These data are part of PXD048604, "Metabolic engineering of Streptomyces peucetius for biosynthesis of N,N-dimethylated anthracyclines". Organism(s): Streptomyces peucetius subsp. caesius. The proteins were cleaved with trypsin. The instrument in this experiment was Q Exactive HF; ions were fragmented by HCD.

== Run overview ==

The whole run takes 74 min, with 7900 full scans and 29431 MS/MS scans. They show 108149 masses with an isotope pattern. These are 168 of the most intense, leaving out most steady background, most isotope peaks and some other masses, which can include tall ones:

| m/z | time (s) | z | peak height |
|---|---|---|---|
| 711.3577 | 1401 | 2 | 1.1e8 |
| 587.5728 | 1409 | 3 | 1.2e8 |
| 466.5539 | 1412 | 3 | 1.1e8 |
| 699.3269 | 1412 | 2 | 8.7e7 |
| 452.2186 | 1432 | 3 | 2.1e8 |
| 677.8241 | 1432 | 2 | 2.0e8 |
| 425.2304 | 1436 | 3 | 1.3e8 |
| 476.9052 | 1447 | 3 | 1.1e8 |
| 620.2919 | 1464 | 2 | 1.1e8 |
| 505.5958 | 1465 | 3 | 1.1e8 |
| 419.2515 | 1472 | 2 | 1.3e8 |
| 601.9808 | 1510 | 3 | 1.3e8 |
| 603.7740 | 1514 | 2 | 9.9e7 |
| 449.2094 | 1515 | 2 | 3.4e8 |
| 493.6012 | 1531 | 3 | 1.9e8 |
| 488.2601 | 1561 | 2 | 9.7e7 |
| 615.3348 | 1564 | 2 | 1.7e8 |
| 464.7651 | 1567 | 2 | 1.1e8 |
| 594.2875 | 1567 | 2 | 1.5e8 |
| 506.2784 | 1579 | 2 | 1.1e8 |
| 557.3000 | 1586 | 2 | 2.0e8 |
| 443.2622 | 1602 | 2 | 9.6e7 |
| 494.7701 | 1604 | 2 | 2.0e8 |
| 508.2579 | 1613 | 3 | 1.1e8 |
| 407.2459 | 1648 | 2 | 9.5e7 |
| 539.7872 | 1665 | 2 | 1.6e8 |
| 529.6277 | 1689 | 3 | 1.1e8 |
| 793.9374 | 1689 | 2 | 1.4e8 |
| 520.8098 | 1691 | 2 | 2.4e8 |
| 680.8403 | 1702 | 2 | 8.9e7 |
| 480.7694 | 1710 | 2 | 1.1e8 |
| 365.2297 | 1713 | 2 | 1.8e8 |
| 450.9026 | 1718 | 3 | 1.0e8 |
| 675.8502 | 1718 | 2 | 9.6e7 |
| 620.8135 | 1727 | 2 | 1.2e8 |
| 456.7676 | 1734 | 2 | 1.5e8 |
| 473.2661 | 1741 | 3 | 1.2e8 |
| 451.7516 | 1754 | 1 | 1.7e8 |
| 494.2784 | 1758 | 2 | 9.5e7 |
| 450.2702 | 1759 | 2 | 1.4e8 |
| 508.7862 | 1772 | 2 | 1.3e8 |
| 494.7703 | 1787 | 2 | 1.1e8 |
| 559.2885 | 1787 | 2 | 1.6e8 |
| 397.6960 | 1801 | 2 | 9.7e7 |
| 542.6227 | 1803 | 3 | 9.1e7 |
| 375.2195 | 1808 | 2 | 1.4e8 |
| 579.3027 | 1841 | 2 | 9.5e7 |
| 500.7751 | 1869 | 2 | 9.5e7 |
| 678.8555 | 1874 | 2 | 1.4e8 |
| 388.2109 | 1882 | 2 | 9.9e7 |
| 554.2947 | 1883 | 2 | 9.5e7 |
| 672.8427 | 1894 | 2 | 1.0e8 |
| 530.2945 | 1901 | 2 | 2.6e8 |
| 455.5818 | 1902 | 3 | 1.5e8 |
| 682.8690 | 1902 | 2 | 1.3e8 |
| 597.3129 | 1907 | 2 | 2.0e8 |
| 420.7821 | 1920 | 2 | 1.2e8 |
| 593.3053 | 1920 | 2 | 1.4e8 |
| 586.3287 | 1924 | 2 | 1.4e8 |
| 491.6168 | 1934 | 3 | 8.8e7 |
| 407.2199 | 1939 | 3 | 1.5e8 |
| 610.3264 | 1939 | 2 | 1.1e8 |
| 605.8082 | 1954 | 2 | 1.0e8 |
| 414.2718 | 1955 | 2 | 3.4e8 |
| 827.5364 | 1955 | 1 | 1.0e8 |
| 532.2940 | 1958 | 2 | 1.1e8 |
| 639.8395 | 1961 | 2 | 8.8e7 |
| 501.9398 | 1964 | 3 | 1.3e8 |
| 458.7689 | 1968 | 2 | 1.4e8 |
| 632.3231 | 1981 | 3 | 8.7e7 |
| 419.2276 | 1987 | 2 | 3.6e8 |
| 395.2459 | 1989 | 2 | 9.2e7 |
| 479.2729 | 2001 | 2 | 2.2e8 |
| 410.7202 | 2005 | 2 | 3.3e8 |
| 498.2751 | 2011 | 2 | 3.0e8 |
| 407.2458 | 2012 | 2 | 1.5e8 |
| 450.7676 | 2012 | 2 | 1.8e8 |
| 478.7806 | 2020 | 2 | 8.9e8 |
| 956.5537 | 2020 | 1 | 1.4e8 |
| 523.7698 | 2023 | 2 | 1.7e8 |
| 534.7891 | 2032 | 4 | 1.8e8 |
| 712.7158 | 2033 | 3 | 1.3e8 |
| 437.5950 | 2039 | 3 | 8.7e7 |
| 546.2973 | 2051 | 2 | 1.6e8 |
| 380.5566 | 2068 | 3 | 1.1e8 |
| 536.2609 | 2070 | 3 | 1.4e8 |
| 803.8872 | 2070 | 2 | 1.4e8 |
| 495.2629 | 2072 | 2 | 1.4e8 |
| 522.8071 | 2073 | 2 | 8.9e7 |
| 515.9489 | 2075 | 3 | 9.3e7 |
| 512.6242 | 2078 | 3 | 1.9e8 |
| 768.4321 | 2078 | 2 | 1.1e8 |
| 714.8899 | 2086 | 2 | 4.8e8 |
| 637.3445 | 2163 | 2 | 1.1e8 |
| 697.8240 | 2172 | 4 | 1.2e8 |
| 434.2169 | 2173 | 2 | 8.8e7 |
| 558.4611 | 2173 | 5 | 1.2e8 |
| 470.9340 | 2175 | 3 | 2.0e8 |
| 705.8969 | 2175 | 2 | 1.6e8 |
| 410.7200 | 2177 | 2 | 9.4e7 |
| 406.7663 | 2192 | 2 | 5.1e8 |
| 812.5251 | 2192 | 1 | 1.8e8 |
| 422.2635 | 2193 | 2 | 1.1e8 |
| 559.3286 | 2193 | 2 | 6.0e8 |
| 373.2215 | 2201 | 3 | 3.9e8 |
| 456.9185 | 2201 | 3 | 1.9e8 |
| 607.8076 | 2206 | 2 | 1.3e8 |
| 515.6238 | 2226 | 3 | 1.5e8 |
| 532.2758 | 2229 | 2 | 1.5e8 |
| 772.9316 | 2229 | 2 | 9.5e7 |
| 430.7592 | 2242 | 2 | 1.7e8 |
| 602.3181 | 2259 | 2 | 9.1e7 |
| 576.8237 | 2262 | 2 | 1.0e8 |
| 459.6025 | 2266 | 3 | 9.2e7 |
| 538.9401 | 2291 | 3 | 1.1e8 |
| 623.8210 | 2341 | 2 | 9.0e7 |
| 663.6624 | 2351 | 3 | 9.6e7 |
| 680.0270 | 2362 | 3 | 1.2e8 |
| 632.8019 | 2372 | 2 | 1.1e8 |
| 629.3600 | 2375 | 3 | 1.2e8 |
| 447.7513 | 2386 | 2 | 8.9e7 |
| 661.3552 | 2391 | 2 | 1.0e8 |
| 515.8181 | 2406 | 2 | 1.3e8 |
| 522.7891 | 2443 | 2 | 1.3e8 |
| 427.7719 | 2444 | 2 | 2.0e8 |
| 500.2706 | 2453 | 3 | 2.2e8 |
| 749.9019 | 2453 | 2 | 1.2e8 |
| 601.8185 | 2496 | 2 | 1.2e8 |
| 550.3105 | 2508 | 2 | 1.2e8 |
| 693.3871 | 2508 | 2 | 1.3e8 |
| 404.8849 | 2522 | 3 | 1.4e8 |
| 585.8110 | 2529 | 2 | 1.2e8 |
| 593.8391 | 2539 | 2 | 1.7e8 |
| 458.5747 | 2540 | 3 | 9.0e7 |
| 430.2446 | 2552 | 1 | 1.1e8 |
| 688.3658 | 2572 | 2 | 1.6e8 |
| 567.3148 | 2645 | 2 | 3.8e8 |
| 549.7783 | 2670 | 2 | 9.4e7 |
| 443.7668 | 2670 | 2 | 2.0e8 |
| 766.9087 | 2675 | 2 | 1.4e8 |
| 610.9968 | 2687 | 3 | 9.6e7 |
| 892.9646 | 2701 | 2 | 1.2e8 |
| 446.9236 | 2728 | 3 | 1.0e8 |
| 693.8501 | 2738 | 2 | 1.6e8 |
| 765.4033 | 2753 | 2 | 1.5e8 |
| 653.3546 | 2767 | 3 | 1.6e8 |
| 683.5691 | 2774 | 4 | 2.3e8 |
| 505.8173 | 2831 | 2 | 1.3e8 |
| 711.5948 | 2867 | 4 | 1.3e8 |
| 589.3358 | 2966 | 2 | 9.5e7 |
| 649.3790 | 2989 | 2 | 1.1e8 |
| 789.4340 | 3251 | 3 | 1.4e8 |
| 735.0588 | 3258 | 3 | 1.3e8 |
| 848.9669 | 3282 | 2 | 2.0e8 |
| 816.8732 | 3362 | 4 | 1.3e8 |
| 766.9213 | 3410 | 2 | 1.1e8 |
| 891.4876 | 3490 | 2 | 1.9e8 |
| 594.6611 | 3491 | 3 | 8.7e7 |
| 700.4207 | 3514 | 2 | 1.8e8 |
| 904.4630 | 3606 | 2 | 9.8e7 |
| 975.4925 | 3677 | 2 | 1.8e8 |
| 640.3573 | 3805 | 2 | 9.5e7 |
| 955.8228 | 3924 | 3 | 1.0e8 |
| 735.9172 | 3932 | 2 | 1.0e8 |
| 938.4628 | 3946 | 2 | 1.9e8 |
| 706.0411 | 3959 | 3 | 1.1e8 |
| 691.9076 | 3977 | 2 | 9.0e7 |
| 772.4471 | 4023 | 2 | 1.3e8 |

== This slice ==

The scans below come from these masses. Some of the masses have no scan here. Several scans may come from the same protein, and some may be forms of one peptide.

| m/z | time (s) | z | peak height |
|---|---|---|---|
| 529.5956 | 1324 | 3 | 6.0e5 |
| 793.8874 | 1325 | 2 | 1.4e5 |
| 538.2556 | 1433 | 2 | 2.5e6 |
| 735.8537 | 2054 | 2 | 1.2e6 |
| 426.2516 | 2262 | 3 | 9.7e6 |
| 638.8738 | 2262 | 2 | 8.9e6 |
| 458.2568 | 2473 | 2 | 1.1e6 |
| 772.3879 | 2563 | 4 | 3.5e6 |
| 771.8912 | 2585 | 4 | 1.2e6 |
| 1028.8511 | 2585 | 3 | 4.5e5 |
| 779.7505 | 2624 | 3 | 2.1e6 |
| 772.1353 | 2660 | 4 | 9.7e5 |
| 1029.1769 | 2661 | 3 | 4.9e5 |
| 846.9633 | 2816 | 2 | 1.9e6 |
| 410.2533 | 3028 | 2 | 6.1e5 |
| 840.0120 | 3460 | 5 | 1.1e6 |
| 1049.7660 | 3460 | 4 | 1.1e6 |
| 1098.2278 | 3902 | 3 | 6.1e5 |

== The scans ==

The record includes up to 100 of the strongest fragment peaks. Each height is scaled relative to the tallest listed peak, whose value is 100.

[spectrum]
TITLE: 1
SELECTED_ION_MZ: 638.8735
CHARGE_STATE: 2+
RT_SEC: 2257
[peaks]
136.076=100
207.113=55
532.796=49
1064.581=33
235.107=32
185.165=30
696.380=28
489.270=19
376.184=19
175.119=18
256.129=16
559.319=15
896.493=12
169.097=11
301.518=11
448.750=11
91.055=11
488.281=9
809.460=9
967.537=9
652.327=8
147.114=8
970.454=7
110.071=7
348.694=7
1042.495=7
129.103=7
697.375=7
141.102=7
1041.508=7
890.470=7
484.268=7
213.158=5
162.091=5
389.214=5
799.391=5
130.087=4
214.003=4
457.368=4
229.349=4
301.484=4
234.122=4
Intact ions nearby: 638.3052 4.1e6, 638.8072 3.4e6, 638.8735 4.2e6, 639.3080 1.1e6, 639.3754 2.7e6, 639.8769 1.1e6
Best hit: VIPASLHAVVDR
Confidence: 99%
What each peak is: {"110.071": "imm(H)", "141.102": "internal-PA-CO", "169.097": "internal-PA", "175.119": "y1+", "185.165": "a2+", "213.158": "b2+", "256.129": "internal-PAS", "348.694": "y6++", "389.214": "y3+", "448.750": "y8++", "484.268": "y9++", "488.281": "y4+", "532.796": "y10++", "559.319": "y5+", "696.380": "y6+", "809.460": "y7+", "896.493": "y8+", "967.537": "y9+", "1064.581": "y10+"}

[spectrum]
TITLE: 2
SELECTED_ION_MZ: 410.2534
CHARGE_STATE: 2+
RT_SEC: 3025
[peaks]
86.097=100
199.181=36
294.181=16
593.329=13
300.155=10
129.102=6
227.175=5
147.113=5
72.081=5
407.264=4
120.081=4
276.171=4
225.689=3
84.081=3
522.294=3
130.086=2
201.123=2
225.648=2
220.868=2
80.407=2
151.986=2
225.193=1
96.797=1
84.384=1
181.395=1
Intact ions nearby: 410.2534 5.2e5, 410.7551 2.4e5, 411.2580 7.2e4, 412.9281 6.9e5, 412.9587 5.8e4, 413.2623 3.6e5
Best hit: LIADIFK
Confidence: 99%
Protein: Methylmalonyl-CoA mutase family protein (OGH68_22750, A0ABY6ICS5)
What each peak is: {"84.081": "imm(K-NH3)", "86.097": "imm(L/I)", "120.081": "imm(F)", "129.102": "y1-H2O+", "130.086": "y1-NH3+", "147.113": "y1+", "199.181": "a2+", "227.175": "b2+", "276.171": "y2-H2O+", "294.181": "y2+", "300.155": "internal-IAD", "407.264": "y3+", "522.294": "y4+", "593.329": "y5+"}

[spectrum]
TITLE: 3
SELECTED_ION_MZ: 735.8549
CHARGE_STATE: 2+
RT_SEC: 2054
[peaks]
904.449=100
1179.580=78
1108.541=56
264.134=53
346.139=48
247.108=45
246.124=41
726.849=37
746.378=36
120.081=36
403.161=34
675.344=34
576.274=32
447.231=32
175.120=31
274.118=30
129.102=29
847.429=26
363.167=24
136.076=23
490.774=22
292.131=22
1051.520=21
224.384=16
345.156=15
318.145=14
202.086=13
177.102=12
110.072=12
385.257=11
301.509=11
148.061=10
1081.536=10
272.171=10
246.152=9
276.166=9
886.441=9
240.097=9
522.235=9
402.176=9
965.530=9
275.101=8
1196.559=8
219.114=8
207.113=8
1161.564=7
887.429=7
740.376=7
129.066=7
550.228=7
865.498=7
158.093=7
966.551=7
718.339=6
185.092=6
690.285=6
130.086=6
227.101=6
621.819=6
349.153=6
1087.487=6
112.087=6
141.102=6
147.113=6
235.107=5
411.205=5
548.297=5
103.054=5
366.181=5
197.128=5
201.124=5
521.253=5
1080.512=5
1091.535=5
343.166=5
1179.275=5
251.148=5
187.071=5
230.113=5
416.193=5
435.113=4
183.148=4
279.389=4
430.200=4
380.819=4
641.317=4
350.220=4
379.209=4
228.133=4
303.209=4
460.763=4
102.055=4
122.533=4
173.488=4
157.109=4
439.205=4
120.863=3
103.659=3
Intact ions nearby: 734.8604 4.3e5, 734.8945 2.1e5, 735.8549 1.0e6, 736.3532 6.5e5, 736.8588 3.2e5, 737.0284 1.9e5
Best hit: QYAGFGTAVESNAR
Confidence: 99%
Protein: Methylmalonyl-CoA mutase family protein (OGH68_22750, A0ABY6ICS5)
What each peak is: {"102.055": "imm(E)", "112.087": "imm(R-NH3)", "120.081": "imm(F)", "129.066": "internal-AG", "136.076": "imm(Y)", "157.109": "y1-H2O+", "158.093": "y1-NH3+", "175.120": "y1+", "207.113": "internal-YA-CO", "230.113": "internal-GTA", "235.107": "internal-YA", "264.134": "a2+", "274.118": "b2-H2O+", "275.101": "b2-NH3+", "292.131": "b2+", "345.156": "b3-H2O+", "346.139": "b3-NH3+", "363.167": "b3+", "402.176": "b4-H2O+", "403.161": "b4-NH3+", "447.231": "y4+", "550.228": "b5-NH3+", "576.274": "y5+", "675.344": "y6+", "726.849": "precursor-H2O++", "746.378": "y7+", "847.429": "y8+", "886.441": "y9-H2O+", "887.429": "y9-NH3+", "904.449": "y9+", "1051.520": "y10+", "1108.541": "y11+", "1161.564": "y12-H2O+", "1179.580": "y12+"}

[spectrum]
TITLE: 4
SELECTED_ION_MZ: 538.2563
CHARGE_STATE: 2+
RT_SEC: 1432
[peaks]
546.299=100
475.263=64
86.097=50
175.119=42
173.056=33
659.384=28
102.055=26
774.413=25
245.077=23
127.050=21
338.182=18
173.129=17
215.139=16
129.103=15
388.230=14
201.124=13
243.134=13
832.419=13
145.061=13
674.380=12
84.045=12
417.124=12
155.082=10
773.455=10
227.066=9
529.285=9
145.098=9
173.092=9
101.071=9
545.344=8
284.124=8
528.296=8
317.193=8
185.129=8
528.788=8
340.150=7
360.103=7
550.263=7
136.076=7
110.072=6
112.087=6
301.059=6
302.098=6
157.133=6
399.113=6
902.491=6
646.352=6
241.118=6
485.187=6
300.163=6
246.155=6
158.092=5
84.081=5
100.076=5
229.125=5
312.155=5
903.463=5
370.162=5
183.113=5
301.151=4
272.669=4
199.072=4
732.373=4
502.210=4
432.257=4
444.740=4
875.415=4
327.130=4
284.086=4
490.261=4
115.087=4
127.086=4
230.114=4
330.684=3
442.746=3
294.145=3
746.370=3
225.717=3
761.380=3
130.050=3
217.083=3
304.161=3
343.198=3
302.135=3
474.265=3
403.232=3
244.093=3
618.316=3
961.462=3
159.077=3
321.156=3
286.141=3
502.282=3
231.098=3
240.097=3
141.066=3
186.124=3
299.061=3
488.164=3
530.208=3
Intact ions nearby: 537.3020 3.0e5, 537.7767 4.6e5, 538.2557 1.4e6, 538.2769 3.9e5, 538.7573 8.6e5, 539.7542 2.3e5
Best hit: GDEDLASAAAR
Confidence: 99%
What each peak is: {"84.045": "imm(E-H2O)", "86.097": "imm(L/I)", "102.055": "imm(E)", "112.087": "imm(R-NH3)", "141.066": "internal-AS-H2O", "145.061": "a2+", "157.133": "internal-LA-CO", "158.092": "y1-NH3+", "159.077": "internal-AS", "173.056": "b2+", "175.119": "y1+", "185.129": "internal-LA", "217.083": "internal-DE-CO", "227.066": "internal-DE-H2O", "230.114": "internal-ASA", "245.077": "internal-DE", "246.155": "y2+", "284.086": "b3-H2O+", "301.151": "internal-ASAA", "302.098": "b3+", "317.193": "y3+", "343.198": "internal-LASA", "360.103": "internal-DED", "388.230": "y4+", "399.113": "b4-H2O+", "417.124": "b4+", "475.263": "y5+", "530.208": "b5+", "546.299": "y6+", "659.384": "y7+", "774.413": "y8+"}

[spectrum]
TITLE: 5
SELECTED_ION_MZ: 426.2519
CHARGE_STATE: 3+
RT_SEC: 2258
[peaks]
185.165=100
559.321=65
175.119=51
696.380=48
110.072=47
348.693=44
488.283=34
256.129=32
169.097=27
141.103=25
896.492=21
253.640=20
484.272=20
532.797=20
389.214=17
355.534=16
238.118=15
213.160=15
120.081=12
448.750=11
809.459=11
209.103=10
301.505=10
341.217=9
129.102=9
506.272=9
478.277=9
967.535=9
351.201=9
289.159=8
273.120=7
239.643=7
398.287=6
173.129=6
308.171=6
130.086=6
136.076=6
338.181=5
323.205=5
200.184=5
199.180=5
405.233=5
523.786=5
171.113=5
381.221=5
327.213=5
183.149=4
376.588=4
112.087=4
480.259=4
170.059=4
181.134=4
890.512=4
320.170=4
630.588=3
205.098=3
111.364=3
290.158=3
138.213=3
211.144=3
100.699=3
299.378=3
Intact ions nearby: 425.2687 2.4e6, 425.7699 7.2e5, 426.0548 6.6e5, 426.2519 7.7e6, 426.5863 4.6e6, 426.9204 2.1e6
Same neutral mass as scan 1, in a different charge state and at about the same time. Recurring here: scan 1's y6+, y6++, y7+, y8+, y8++, y9+, y9++ and y10++.
Best hit: VIPASLHAVVDR
Confidence: 99%
What each peak is: {"110.072": "imm(H)", "112.087": "imm(R-NH3)", "141.103": "internal-PA-CO", "169.097": "internal-PA", "171.113": "internal-AV", "175.119": "y1+", "183.149": "internal-IP-CO", "185.165": "a2+", "209.103": "internal-HA", "211.144": "internal-IP", "213.160": "b2+", "238.118": "internal-PAS-H2O", "256.129": "internal-PAS", "273.120": "y2-NH3+", "308.171": "internal-HAV", "320.170": "internal-SLH-H2O", "338.181": "internal-SLH", "348.693": "y6++", "355.534": "y10+++", "389.214": "y3+", "405.233": "y7++", "448.750": "y8++", "484.272": "y9++", "488.283": "y4+", "506.272": "internal-PASLH", "523.786": "y10-H2O++", "532.797": "y10++", "559.321": "y5+", "696.380": "y6+", "809.459": "y7+", "896.492": "y8+", "967.535": "y9+"}

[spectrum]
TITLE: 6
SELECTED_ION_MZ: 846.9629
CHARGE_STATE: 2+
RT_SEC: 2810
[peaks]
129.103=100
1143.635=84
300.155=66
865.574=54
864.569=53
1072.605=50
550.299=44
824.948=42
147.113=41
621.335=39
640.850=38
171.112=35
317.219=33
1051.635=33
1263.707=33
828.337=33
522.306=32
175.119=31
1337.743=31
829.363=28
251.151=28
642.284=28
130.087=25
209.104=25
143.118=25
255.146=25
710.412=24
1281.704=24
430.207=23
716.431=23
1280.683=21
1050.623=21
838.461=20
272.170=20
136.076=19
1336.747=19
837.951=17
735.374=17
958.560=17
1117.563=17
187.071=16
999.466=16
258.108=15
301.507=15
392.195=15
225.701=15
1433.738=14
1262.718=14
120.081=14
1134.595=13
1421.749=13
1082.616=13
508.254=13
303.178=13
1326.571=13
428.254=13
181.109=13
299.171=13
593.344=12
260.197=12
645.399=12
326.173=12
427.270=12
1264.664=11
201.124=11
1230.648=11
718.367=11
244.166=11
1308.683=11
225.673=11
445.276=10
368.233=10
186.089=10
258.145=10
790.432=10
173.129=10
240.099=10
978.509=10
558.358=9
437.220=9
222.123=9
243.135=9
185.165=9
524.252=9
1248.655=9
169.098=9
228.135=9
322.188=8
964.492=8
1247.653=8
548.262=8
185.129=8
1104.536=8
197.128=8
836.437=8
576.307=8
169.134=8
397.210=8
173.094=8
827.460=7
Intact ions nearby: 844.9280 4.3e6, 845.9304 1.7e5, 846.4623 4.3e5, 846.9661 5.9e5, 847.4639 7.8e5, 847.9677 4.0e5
Best hit: LGELHANIEASLQGIK
Confidence: 90%
What each peak is: {"129.103": "y1-H2O+", "130.087": "y1-NH3+", "143.118": "a2+", "147.113": "y1+", "171.112": "b2+", "260.197": "y2+", "299.171": "internal-ANI", "300.155": "b3+", "317.219": "y3+", "322.188": "internal-LHA", "428.254": "y4-NH3+", "445.276": "y4+", "522.306": "a5+", "550.299": "b5+", "558.358": "y5+", "593.344": "a6+", "621.335": "b6+", "640.850": "y12++", "645.399": "y6+", "716.431": "y7+", "735.374": "b7+", "790.432": "y15++", "827.460": "y8-H2O+", "837.951": "precursor-H2O++", "838.461": "precursor-NH3++", "958.560": "y9+", "1072.605": "y10+", "1117.563": "b11-H2O+", "1143.635": "y11+", "1230.648": "b12-H2O+", "1248.655": "b12+", "1280.683": "y12+", "1433.738": "b14+"}

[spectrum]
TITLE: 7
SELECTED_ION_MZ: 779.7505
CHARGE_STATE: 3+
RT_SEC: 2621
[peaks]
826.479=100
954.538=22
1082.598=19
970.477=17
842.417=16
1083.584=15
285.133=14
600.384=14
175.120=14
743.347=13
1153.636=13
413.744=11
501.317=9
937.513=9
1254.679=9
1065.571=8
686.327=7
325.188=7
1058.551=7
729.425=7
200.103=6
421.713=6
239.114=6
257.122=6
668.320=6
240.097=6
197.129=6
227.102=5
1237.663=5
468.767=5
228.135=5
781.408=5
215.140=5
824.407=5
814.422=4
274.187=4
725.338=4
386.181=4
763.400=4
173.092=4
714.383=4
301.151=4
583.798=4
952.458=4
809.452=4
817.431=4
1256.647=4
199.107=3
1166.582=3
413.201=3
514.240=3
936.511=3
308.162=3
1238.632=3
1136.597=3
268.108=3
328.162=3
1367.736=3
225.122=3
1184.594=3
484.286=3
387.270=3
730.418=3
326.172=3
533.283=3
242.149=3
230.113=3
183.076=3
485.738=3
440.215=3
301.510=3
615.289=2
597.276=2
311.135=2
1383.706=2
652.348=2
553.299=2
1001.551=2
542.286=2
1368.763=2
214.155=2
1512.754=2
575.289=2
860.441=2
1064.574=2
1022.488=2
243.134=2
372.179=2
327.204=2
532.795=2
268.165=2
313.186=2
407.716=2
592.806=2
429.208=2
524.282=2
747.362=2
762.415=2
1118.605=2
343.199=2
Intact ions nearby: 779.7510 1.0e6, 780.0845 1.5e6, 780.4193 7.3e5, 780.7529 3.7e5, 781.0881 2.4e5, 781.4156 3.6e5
Best hit: FHTQTAGVQLTAQQPEVNLVR
Confidence: 99%
Protein: Methylmalonyl-CoA mutase family protein (OGH68_22750, A0ABY6ICS5)
What each peak is: {"173.092": "internal-TA", "175.120": "y1+", "197.129": "internal-LT-H2O", "199.107": "internal-PE-CO", "200.103": "internal-AQ", "214.155": "internal-QL-CO", "215.140": "internal-LT", "227.102": "internal-PE", "228.135": "internal-VQ", "230.113": "internal-TQ", "239.114": "internal-HT", "242.149": "internal-QL", "274.187": "y2+", "285.133": "b2+", "301.151": "internal-QTA", "308.162": "internal-PEV-H2O", "325.188": "internal-QLT-H2O", "326.172": "internal-PEV", "327.204": "internal-VNL", "328.162": "internal-AQQ", "343.199": "internal-QLT", "372.179": "b7++", "386.181": "b3+", "387.270": "y3+", "413.201": "b8-NH3++", "413.744": "y7++", "421.713": "b8++", "429.208": "internal-TAQQ", "440.215": "internal-PEVN", "468.767": "y8-H2O++", "484.286": "y4-NH3+", "485.738": "b9++", "501.317": "y4+", "514.240": "b4+", "532.795": "y9-H2O++", "533.283": "b10-H2O++", "542.286": "b10++", "553.299": "internal-PEVNL", "583.798": "b11-H2O++", "592.806": "b11++", "597.276": "b5-H2O+", "600.384": "y5+", "615.289": "b5+", "668.320": "b6-H2O+", "686.327": "b6+", "725.338": "b7-H2O+", "729.425": "y6+", "743.347": "b7+", "809.452": "y7-NH3+", "814.422": "a8+", "824.407": "b8-H2O+", "826.479": "y7+", "842.417": "b8+", "937.513": "y8-NH3+", "952.458": "b9-H2O+", "954.538": "y8+", "970.477": "b9+", "1064.574": "y9-H2O+", "1065.571": "y9-NH3+", "1082.598": "y9+", "1136.597": "y10-NH3+", "1153.636": "y10+", "1166.582": "b11-H2O+", "1184.594": "b11+", "1237.663": "y11-NH3+", "1238.632": "b12-NH3+", "1254.679": "y11+", "1383.706": "b13+"}

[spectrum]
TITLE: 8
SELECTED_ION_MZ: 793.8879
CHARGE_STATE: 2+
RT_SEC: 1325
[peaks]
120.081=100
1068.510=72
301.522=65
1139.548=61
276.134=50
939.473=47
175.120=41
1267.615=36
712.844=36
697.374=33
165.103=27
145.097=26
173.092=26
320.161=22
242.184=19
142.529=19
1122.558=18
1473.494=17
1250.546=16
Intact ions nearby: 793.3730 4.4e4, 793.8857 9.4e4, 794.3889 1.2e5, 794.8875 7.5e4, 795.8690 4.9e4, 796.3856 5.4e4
Best hit: TAFQAEQNGTGHAVR
Confidence: 99%
What each peak is: {"120.081": "imm(F)", "145.097": "a2+", "173.092": "b2+", "175.120": "y1+", "276.134": "internal-FQ", "320.161": "b3+", "697.374": "y7+", "939.473": "y9+", "1068.510": "y10+", "1139.548": "y11+", "1267.615": "y12+"}

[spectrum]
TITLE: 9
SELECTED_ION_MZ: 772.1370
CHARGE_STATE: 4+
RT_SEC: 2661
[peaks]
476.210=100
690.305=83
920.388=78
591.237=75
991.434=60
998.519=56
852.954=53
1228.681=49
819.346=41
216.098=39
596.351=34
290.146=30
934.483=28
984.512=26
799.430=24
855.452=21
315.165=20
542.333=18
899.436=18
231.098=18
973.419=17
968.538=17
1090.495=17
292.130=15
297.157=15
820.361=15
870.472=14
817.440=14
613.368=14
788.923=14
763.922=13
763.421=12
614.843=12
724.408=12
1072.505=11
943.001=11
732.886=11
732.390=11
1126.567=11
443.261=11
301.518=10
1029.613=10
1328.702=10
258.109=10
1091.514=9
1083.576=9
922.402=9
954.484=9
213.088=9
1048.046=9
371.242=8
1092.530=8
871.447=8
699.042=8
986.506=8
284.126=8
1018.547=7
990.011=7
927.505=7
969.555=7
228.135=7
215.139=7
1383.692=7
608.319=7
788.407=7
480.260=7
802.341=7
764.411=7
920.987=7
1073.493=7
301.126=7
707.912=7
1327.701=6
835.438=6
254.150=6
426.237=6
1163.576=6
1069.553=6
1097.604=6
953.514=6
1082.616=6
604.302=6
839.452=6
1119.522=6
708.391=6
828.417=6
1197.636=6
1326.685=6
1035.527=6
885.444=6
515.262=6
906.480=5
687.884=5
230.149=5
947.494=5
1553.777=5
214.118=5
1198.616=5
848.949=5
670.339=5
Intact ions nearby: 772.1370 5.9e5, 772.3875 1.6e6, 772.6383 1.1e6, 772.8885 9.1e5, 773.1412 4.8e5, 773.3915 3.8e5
Best hit: KTNVVAGEAGGITQHIGAYQVATEVN(deam)GEDR
Confidence: 99%
What each peak is: {"213.088": "internal-TE-H2O", "214.118": "internal-NV", "215.139": "internal-IT", "216.098": "internal-TN", "228.135": "internal-QV", "230.149": "b2+", "231.098": "internal-TE", "258.109": "internal-AGE", "290.146": "y2+", "292.130": "internal-YQ", "297.157": "internal-TNV-H2O", "315.165": "internal-TNV", "426.237": "b4-NH3+", "443.261": "b4+", "476.210": "y4+", "480.260": "internal-ITQH", "542.333": "b5+", "591.237": "y5+", "596.351": "b6-NH3+", "613.368": "b6+", "690.305": "y6+", "699.042": "b21+++", "732.390": "b15++", "732.886": "b15++ M+1", "788.923": "b16++", "799.430": "b8+", "817.440": "b17++", "819.346": "y7+", "852.954": "b18++", "870.472": "b9+", "920.388": "y8+", "927.505": "b10+", "934.483": "b19++", "973.419": "y9-H2O+", "984.512": "b11+", "990.011": "b20-NH3++", "991.434": "y9+", "998.519": "b20++", "1048.046": "b21++", "1072.505": "y10-H2O+", "1073.493": "y10-NH3+", "1083.576": "b22++", "1090.495": "y10+", "1097.604": "b12+", "1198.616": "b24++", "1326.685": "b14+"}

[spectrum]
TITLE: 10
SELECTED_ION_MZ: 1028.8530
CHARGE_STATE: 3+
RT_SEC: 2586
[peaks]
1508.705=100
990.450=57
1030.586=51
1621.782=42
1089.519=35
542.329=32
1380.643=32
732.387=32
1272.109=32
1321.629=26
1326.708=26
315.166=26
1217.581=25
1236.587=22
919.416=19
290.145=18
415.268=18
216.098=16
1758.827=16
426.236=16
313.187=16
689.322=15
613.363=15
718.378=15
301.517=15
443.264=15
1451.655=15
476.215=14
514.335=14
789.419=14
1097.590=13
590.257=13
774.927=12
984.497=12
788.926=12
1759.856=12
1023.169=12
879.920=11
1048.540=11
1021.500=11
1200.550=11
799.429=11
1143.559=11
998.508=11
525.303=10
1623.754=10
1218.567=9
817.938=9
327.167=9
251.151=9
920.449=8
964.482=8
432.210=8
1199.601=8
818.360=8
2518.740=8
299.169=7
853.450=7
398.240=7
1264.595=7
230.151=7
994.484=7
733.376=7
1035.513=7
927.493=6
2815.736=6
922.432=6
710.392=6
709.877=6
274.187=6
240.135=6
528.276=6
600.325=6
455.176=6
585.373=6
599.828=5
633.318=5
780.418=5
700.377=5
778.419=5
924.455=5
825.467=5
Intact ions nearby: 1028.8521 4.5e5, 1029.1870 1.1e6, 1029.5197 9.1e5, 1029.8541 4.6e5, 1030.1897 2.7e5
Compared with scan 9, the neutral mass is about 0.98 Da lighter. Shared peaks include that scan's b11+, b12+, b14+, b15++, b16++, b20++, y2+ and y4+. Shifted by that mass: that scan's y5+ to 590.257, y6+ to 689.322, y7+ to 818.360, y8+ to 919.416, y9+ to 990.450.
Best hit: KTNVVAGEAGGITQHIGAYQVATEVNGEDR
Confidence: 99%
What each peak is: {"216.098": "internal-TN", "230.151": "b2+", "251.151": "internal-HI", "290.145": "y2+", "299.169": "internal-QVA", "313.187": "internal-NVV", "315.166": "internal-TNV", "327.167": "b3-NH3+", "415.268": "a4+", "426.236": "b4-NH3+", "443.264": "b4+", "476.215": "y4+", "514.335": "a5+", "525.303": "b5-NH3+", "542.329": "b5+", "585.373": "a6+", "590.257": "y5+", "599.828": "b13++", "600.325": "b13++ M+1", "613.363": "b6+", "689.322": "y6+", "732.387": "b15++", "780.418": "b16-NH3++", "788.926": "b16++", "799.429": "b8+", "818.360": "y7+", "853.450": "b9-NH3+", "879.920": "y16++", "919.416": "y8+", "927.493": "b10+", "984.497": "b11+", "990.450": "y9+", "994.484": "y18++", "998.508": "b20++", "1023.169": "precursor-NH3+++", "1089.519": "y10+", "1097.590": "b12+", "1143.559": "y22++", "1200.550": "y11-NH3+", "1217.581": "y11+", "1236.587": "y24++", "1272.109": "y25++", "1321.629": "y26++", "1326.708": "b14+", "1380.643": "y12+", "1451.655": "y13+", "1508.705": "y14+", "1621.782": "y15+", "1758.827": "y16+"}

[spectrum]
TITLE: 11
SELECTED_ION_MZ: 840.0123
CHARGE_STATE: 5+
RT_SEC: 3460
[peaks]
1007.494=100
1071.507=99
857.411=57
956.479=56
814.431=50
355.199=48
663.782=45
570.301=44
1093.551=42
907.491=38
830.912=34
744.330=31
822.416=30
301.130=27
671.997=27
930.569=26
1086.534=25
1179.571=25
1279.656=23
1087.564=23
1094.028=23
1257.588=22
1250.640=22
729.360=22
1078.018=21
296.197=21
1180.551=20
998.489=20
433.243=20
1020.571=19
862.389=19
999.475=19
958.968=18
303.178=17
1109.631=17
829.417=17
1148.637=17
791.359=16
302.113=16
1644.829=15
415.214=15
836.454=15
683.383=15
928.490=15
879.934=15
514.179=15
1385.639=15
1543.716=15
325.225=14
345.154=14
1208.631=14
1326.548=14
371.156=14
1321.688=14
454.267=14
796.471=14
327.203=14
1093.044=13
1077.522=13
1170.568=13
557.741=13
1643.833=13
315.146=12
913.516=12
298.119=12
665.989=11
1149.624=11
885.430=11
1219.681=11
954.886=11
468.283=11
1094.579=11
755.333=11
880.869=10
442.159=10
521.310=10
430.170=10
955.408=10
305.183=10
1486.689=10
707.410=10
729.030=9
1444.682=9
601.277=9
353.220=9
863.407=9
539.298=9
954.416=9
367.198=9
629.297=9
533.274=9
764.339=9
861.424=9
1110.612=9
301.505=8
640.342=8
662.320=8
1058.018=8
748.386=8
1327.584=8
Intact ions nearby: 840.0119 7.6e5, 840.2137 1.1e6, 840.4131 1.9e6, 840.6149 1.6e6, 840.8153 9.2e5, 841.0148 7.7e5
Best hit: SVDRDGNLVDWQTGPVVWGTPGTN(deam)GQHAYYQLIHQGTK
Confidence: 98%
What each peak is: {"296.197": "internal-PVV", "302.113": "internal-DW", "305.183": "y3+", "315.146": "internal-WQ", "327.203": "internal-NLV", "345.154": "internal-WGT", "353.220": "internal-GPVV", "355.199": "internal-TGPV", "371.156": "internal-PGTN(deam)", "430.170": "internal-DWQ", "433.243": "y4+", "539.298": "internal-PVVWG", "570.301": "y5+", "629.297": "b11++", "640.342": "internal-PVVWGT", "671.997": "y18+++", "683.383": "y6+", "744.330": "b7+", "796.471": "y7+", "822.416": "y14++", "829.417": "a8+", "857.411": "b8+", "861.424": "b16-H2O++", "879.934": "y15++", "907.491": "y8-NH3+", "928.490": "a9+", "956.479": "b9+", "958.968": "y17++", "998.489": "y18-H2O++", "1007.494": "y18++", "1058.018": "y19++", "1071.507": "b10+", "1077.522": "y20-H2O++", "1078.018": "y20-NH3++", "1086.534": "y20++", "1170.568": "y21-H2O++", "1179.571": "y21++", "1250.640": "y10+", "1257.588": "b11+", "1321.688": "y11+", "1385.639": "b12+", "1486.689": "b13+", "1543.716": "b14+", "1643.833": "y14+", "1644.829": "y14+ M+1"}

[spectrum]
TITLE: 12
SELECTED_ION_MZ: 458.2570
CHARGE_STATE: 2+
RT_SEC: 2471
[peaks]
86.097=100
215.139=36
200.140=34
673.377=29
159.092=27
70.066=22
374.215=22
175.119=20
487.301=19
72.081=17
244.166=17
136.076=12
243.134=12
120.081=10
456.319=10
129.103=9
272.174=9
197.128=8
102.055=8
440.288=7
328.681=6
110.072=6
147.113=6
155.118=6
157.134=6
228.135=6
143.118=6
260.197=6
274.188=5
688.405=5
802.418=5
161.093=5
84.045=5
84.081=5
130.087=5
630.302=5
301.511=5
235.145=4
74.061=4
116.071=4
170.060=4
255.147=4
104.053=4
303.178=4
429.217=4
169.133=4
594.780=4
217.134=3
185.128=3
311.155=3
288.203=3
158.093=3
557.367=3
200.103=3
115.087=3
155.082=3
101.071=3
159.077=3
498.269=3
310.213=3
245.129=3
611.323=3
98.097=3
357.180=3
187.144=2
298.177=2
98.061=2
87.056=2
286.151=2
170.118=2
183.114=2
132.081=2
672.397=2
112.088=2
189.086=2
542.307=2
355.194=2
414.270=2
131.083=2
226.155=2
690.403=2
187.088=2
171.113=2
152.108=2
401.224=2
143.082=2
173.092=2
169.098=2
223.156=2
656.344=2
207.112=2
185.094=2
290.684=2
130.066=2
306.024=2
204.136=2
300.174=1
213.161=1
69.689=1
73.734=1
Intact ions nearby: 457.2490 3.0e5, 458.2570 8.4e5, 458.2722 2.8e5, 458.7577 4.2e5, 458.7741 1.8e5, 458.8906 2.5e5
Best hit: LEWLAQR
Confidence: 99%
Protein: BAH domain-containing protein (OGH68_18805, A0ABY6I8I7)
What each peak is: {"84.045": "imm(E-H2O)", "86.097": "imm(L/I)", "101.071": "imm(Q)", "102.055": "imm(E)", "112.088": "imm(R-NH3)", "157.134": "internal-LA-CO", "158.093": "y1-NH3+", "159.092": "imm(W)", "175.119": "y1+", "185.128": "internal-LA", "200.103": "internal-AQ", "215.139": "a2+", "243.134": "b2+", "272.174": "internal-WL-CO", "286.151": "y2-NH3+", "300.174": "internal-WL", "303.178": "y2+", "328.681": "y5-NH3++", "374.215": "y3+", "401.224": "a3+", "429.217": "b3+", "487.301": "y4+", "542.307": "b4+", "656.344": "y5-NH3+", "673.377": "y5+", "802.418": "y6+"}

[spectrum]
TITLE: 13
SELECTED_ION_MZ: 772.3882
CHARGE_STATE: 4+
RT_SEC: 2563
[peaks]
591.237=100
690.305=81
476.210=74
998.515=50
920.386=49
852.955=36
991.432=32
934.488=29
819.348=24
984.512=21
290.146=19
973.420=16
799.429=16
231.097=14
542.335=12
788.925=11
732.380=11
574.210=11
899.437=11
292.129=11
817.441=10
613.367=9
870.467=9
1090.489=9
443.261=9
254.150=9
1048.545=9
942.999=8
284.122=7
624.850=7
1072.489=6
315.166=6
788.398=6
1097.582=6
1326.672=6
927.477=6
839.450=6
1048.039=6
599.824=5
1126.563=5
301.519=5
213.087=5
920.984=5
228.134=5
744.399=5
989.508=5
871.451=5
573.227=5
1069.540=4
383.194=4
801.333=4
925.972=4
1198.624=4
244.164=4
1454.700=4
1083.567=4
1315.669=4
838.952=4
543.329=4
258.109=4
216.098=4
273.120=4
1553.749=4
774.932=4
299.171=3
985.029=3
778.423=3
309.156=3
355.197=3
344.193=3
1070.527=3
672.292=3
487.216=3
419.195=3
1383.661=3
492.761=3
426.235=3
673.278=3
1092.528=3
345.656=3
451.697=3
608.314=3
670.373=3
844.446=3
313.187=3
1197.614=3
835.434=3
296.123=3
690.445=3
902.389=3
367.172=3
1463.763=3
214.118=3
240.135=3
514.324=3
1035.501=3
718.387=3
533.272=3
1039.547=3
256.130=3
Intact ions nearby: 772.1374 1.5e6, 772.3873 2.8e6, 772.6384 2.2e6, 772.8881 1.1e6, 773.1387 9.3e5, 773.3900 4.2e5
Best hit: KTNVVAGEAGGITQHIGAYQVATEVN(deam)GEDR picked at isotope +1
Confidence: 90%
What each peak is: {"213.087": "internal-TE-H2O", "214.118": "internal-NV", "216.098": "internal-TN", "228.134": "internal-QV", "231.097": "internal-TE", "258.109": "internal-AGE", "273.120": "y2-NH3+", "290.146": "y2+", "292.129": "internal-YQ", "296.123": "y5++", "299.171": "internal-QVA", "313.187": "internal-NVV", "315.166": "internal-TNV", "344.193": "b3+", "345.656": "y6++", "367.172": "internal-TQH", "426.235": "b4-NH3+", "443.261": "b4+", "451.697": "y8-H2O++", "476.210": "y4+", "487.216": "y9-H2O++", "492.761": "b11++", "542.335": "b5+", "573.227": "y5-H2O+", "574.210": "y5-NH3+", "591.237": "y5+", "599.824": "b13++", "613.367": "b6+", "672.292": "y6-H2O+", "673.278": "y6-NH3+", "690.305": "y6+", "732.380": "b15++", "788.925": "b16++", "799.429": "b8+", "801.333": "y7-H2O+", "817.441": "b17++", "819.348": "y7+", "844.446": "b18-NH3++", "852.955": "b18++", "870.467": "b9+", "902.389": "y8-H2O+", "920.386": "y8+", "925.972": "b19-NH3++", "934.488": "b19++", "973.420": "y9-H2O+", "984.512": "b11+", "989.508": "b20-H2O++", "991.432": "y9+", "998.515": "b20++", "1072.489": "y10-H2O+", "1083.567": "b22++", "1463.763": "b15+"}

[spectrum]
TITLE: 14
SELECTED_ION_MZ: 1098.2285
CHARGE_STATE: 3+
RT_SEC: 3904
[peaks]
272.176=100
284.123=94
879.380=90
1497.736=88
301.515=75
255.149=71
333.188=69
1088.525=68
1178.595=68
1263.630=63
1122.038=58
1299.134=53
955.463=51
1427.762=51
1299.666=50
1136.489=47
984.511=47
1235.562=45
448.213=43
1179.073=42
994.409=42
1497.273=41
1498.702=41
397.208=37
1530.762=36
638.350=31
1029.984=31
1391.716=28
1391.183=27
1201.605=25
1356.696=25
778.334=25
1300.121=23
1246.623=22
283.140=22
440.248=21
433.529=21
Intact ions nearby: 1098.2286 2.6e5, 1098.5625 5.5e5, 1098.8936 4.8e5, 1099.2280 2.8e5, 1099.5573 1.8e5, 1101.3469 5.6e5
Best hit: WLPDALAGLIGQERPVQNVVAADTGSADDSAR
Confidence: 90%
What each peak is: {"272.176": "a2+", "284.123": "internal-PDA", "333.188": "y3+", "397.208": "internal-LPDA", "448.213": "y4+", "778.334": "y8+", "879.380": "y9+", "994.409": "y10+", "1122.038": "y22++", "1136.489": "y12+", "1178.595": "y23++", "1235.562": "y13+", "1263.630": "y25++", "1299.134": "y26++", "1356.696": "b27-H2O++", "1391.183": "y28++", "1497.273": "y30++"}

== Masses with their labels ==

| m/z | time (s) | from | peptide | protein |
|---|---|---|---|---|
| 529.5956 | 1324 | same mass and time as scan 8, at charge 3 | TAFQAEQNGTGHAVR | - |
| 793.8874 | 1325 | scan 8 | TAFQAEQNGTGHAVR | - |
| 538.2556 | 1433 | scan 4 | GDEDLASAAAR | - |
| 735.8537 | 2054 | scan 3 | QYAGFGTAVESNAR | Methylmalonyl-CoA mutase family protein (A0ABY6ICS5) |
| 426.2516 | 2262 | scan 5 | VIPASLHAVVDR | - |
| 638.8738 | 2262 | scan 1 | VIPASLHAVVDR | - |
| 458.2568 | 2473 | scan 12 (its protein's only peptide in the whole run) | LEWLAQR | BAH domain-containing protein (A0ABY6I8I7) (rests on one peptide) |
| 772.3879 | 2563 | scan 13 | KTNVVAGEAGGITQHIGAYQVATEVN(deam)GEDR picked at isotope +1 | - |
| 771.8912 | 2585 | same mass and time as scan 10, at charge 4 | KTNVVAGEAGGITQHIGAYQVATEVNGEDR | - |
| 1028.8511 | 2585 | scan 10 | KTNVVAGEAGGITQHIGAYQVATEVNGEDR | - |
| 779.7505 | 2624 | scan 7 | FHTQTAGVQLTAQQPEVNLVR | Methylmalonyl-CoA mutase family protein (A0ABY6ICS5) |
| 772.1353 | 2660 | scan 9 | KTNVVAGEAGGITQHIGAYQVATEVN(deam)GEDR | - |
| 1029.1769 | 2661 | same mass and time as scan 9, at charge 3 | KTNVVAGEAGGITQHIGAYQVATEVN(deam)GEDR | - |
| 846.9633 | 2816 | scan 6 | LGELHANIEASLQGIK | - |
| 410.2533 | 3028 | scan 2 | LIADIFK | Methylmalonyl-CoA mutase family protein (A0ABY6ICS5) |
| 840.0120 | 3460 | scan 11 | SVDRDGNLVDWQTGPVVWGTPGTN(deam)GQHAYYQLIHQGTK | - |
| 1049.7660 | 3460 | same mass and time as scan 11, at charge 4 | SVDRDGNLVDWQTGPVVWGTPGTN(deam)GQHAYYQLIHQGTK | - |
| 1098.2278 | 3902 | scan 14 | WLPDALAGLIGQERPVQNVVAADTGSADDSAR | - |

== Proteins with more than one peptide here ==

- Scans 2, 3 and 7: 3 peptides of Methylmalonyl-CoA mutase family protein (OGH68_22750, A0ABY6ICS5). These scans cover residues 55-68, 187-193 and 295-315 of its 526 residues.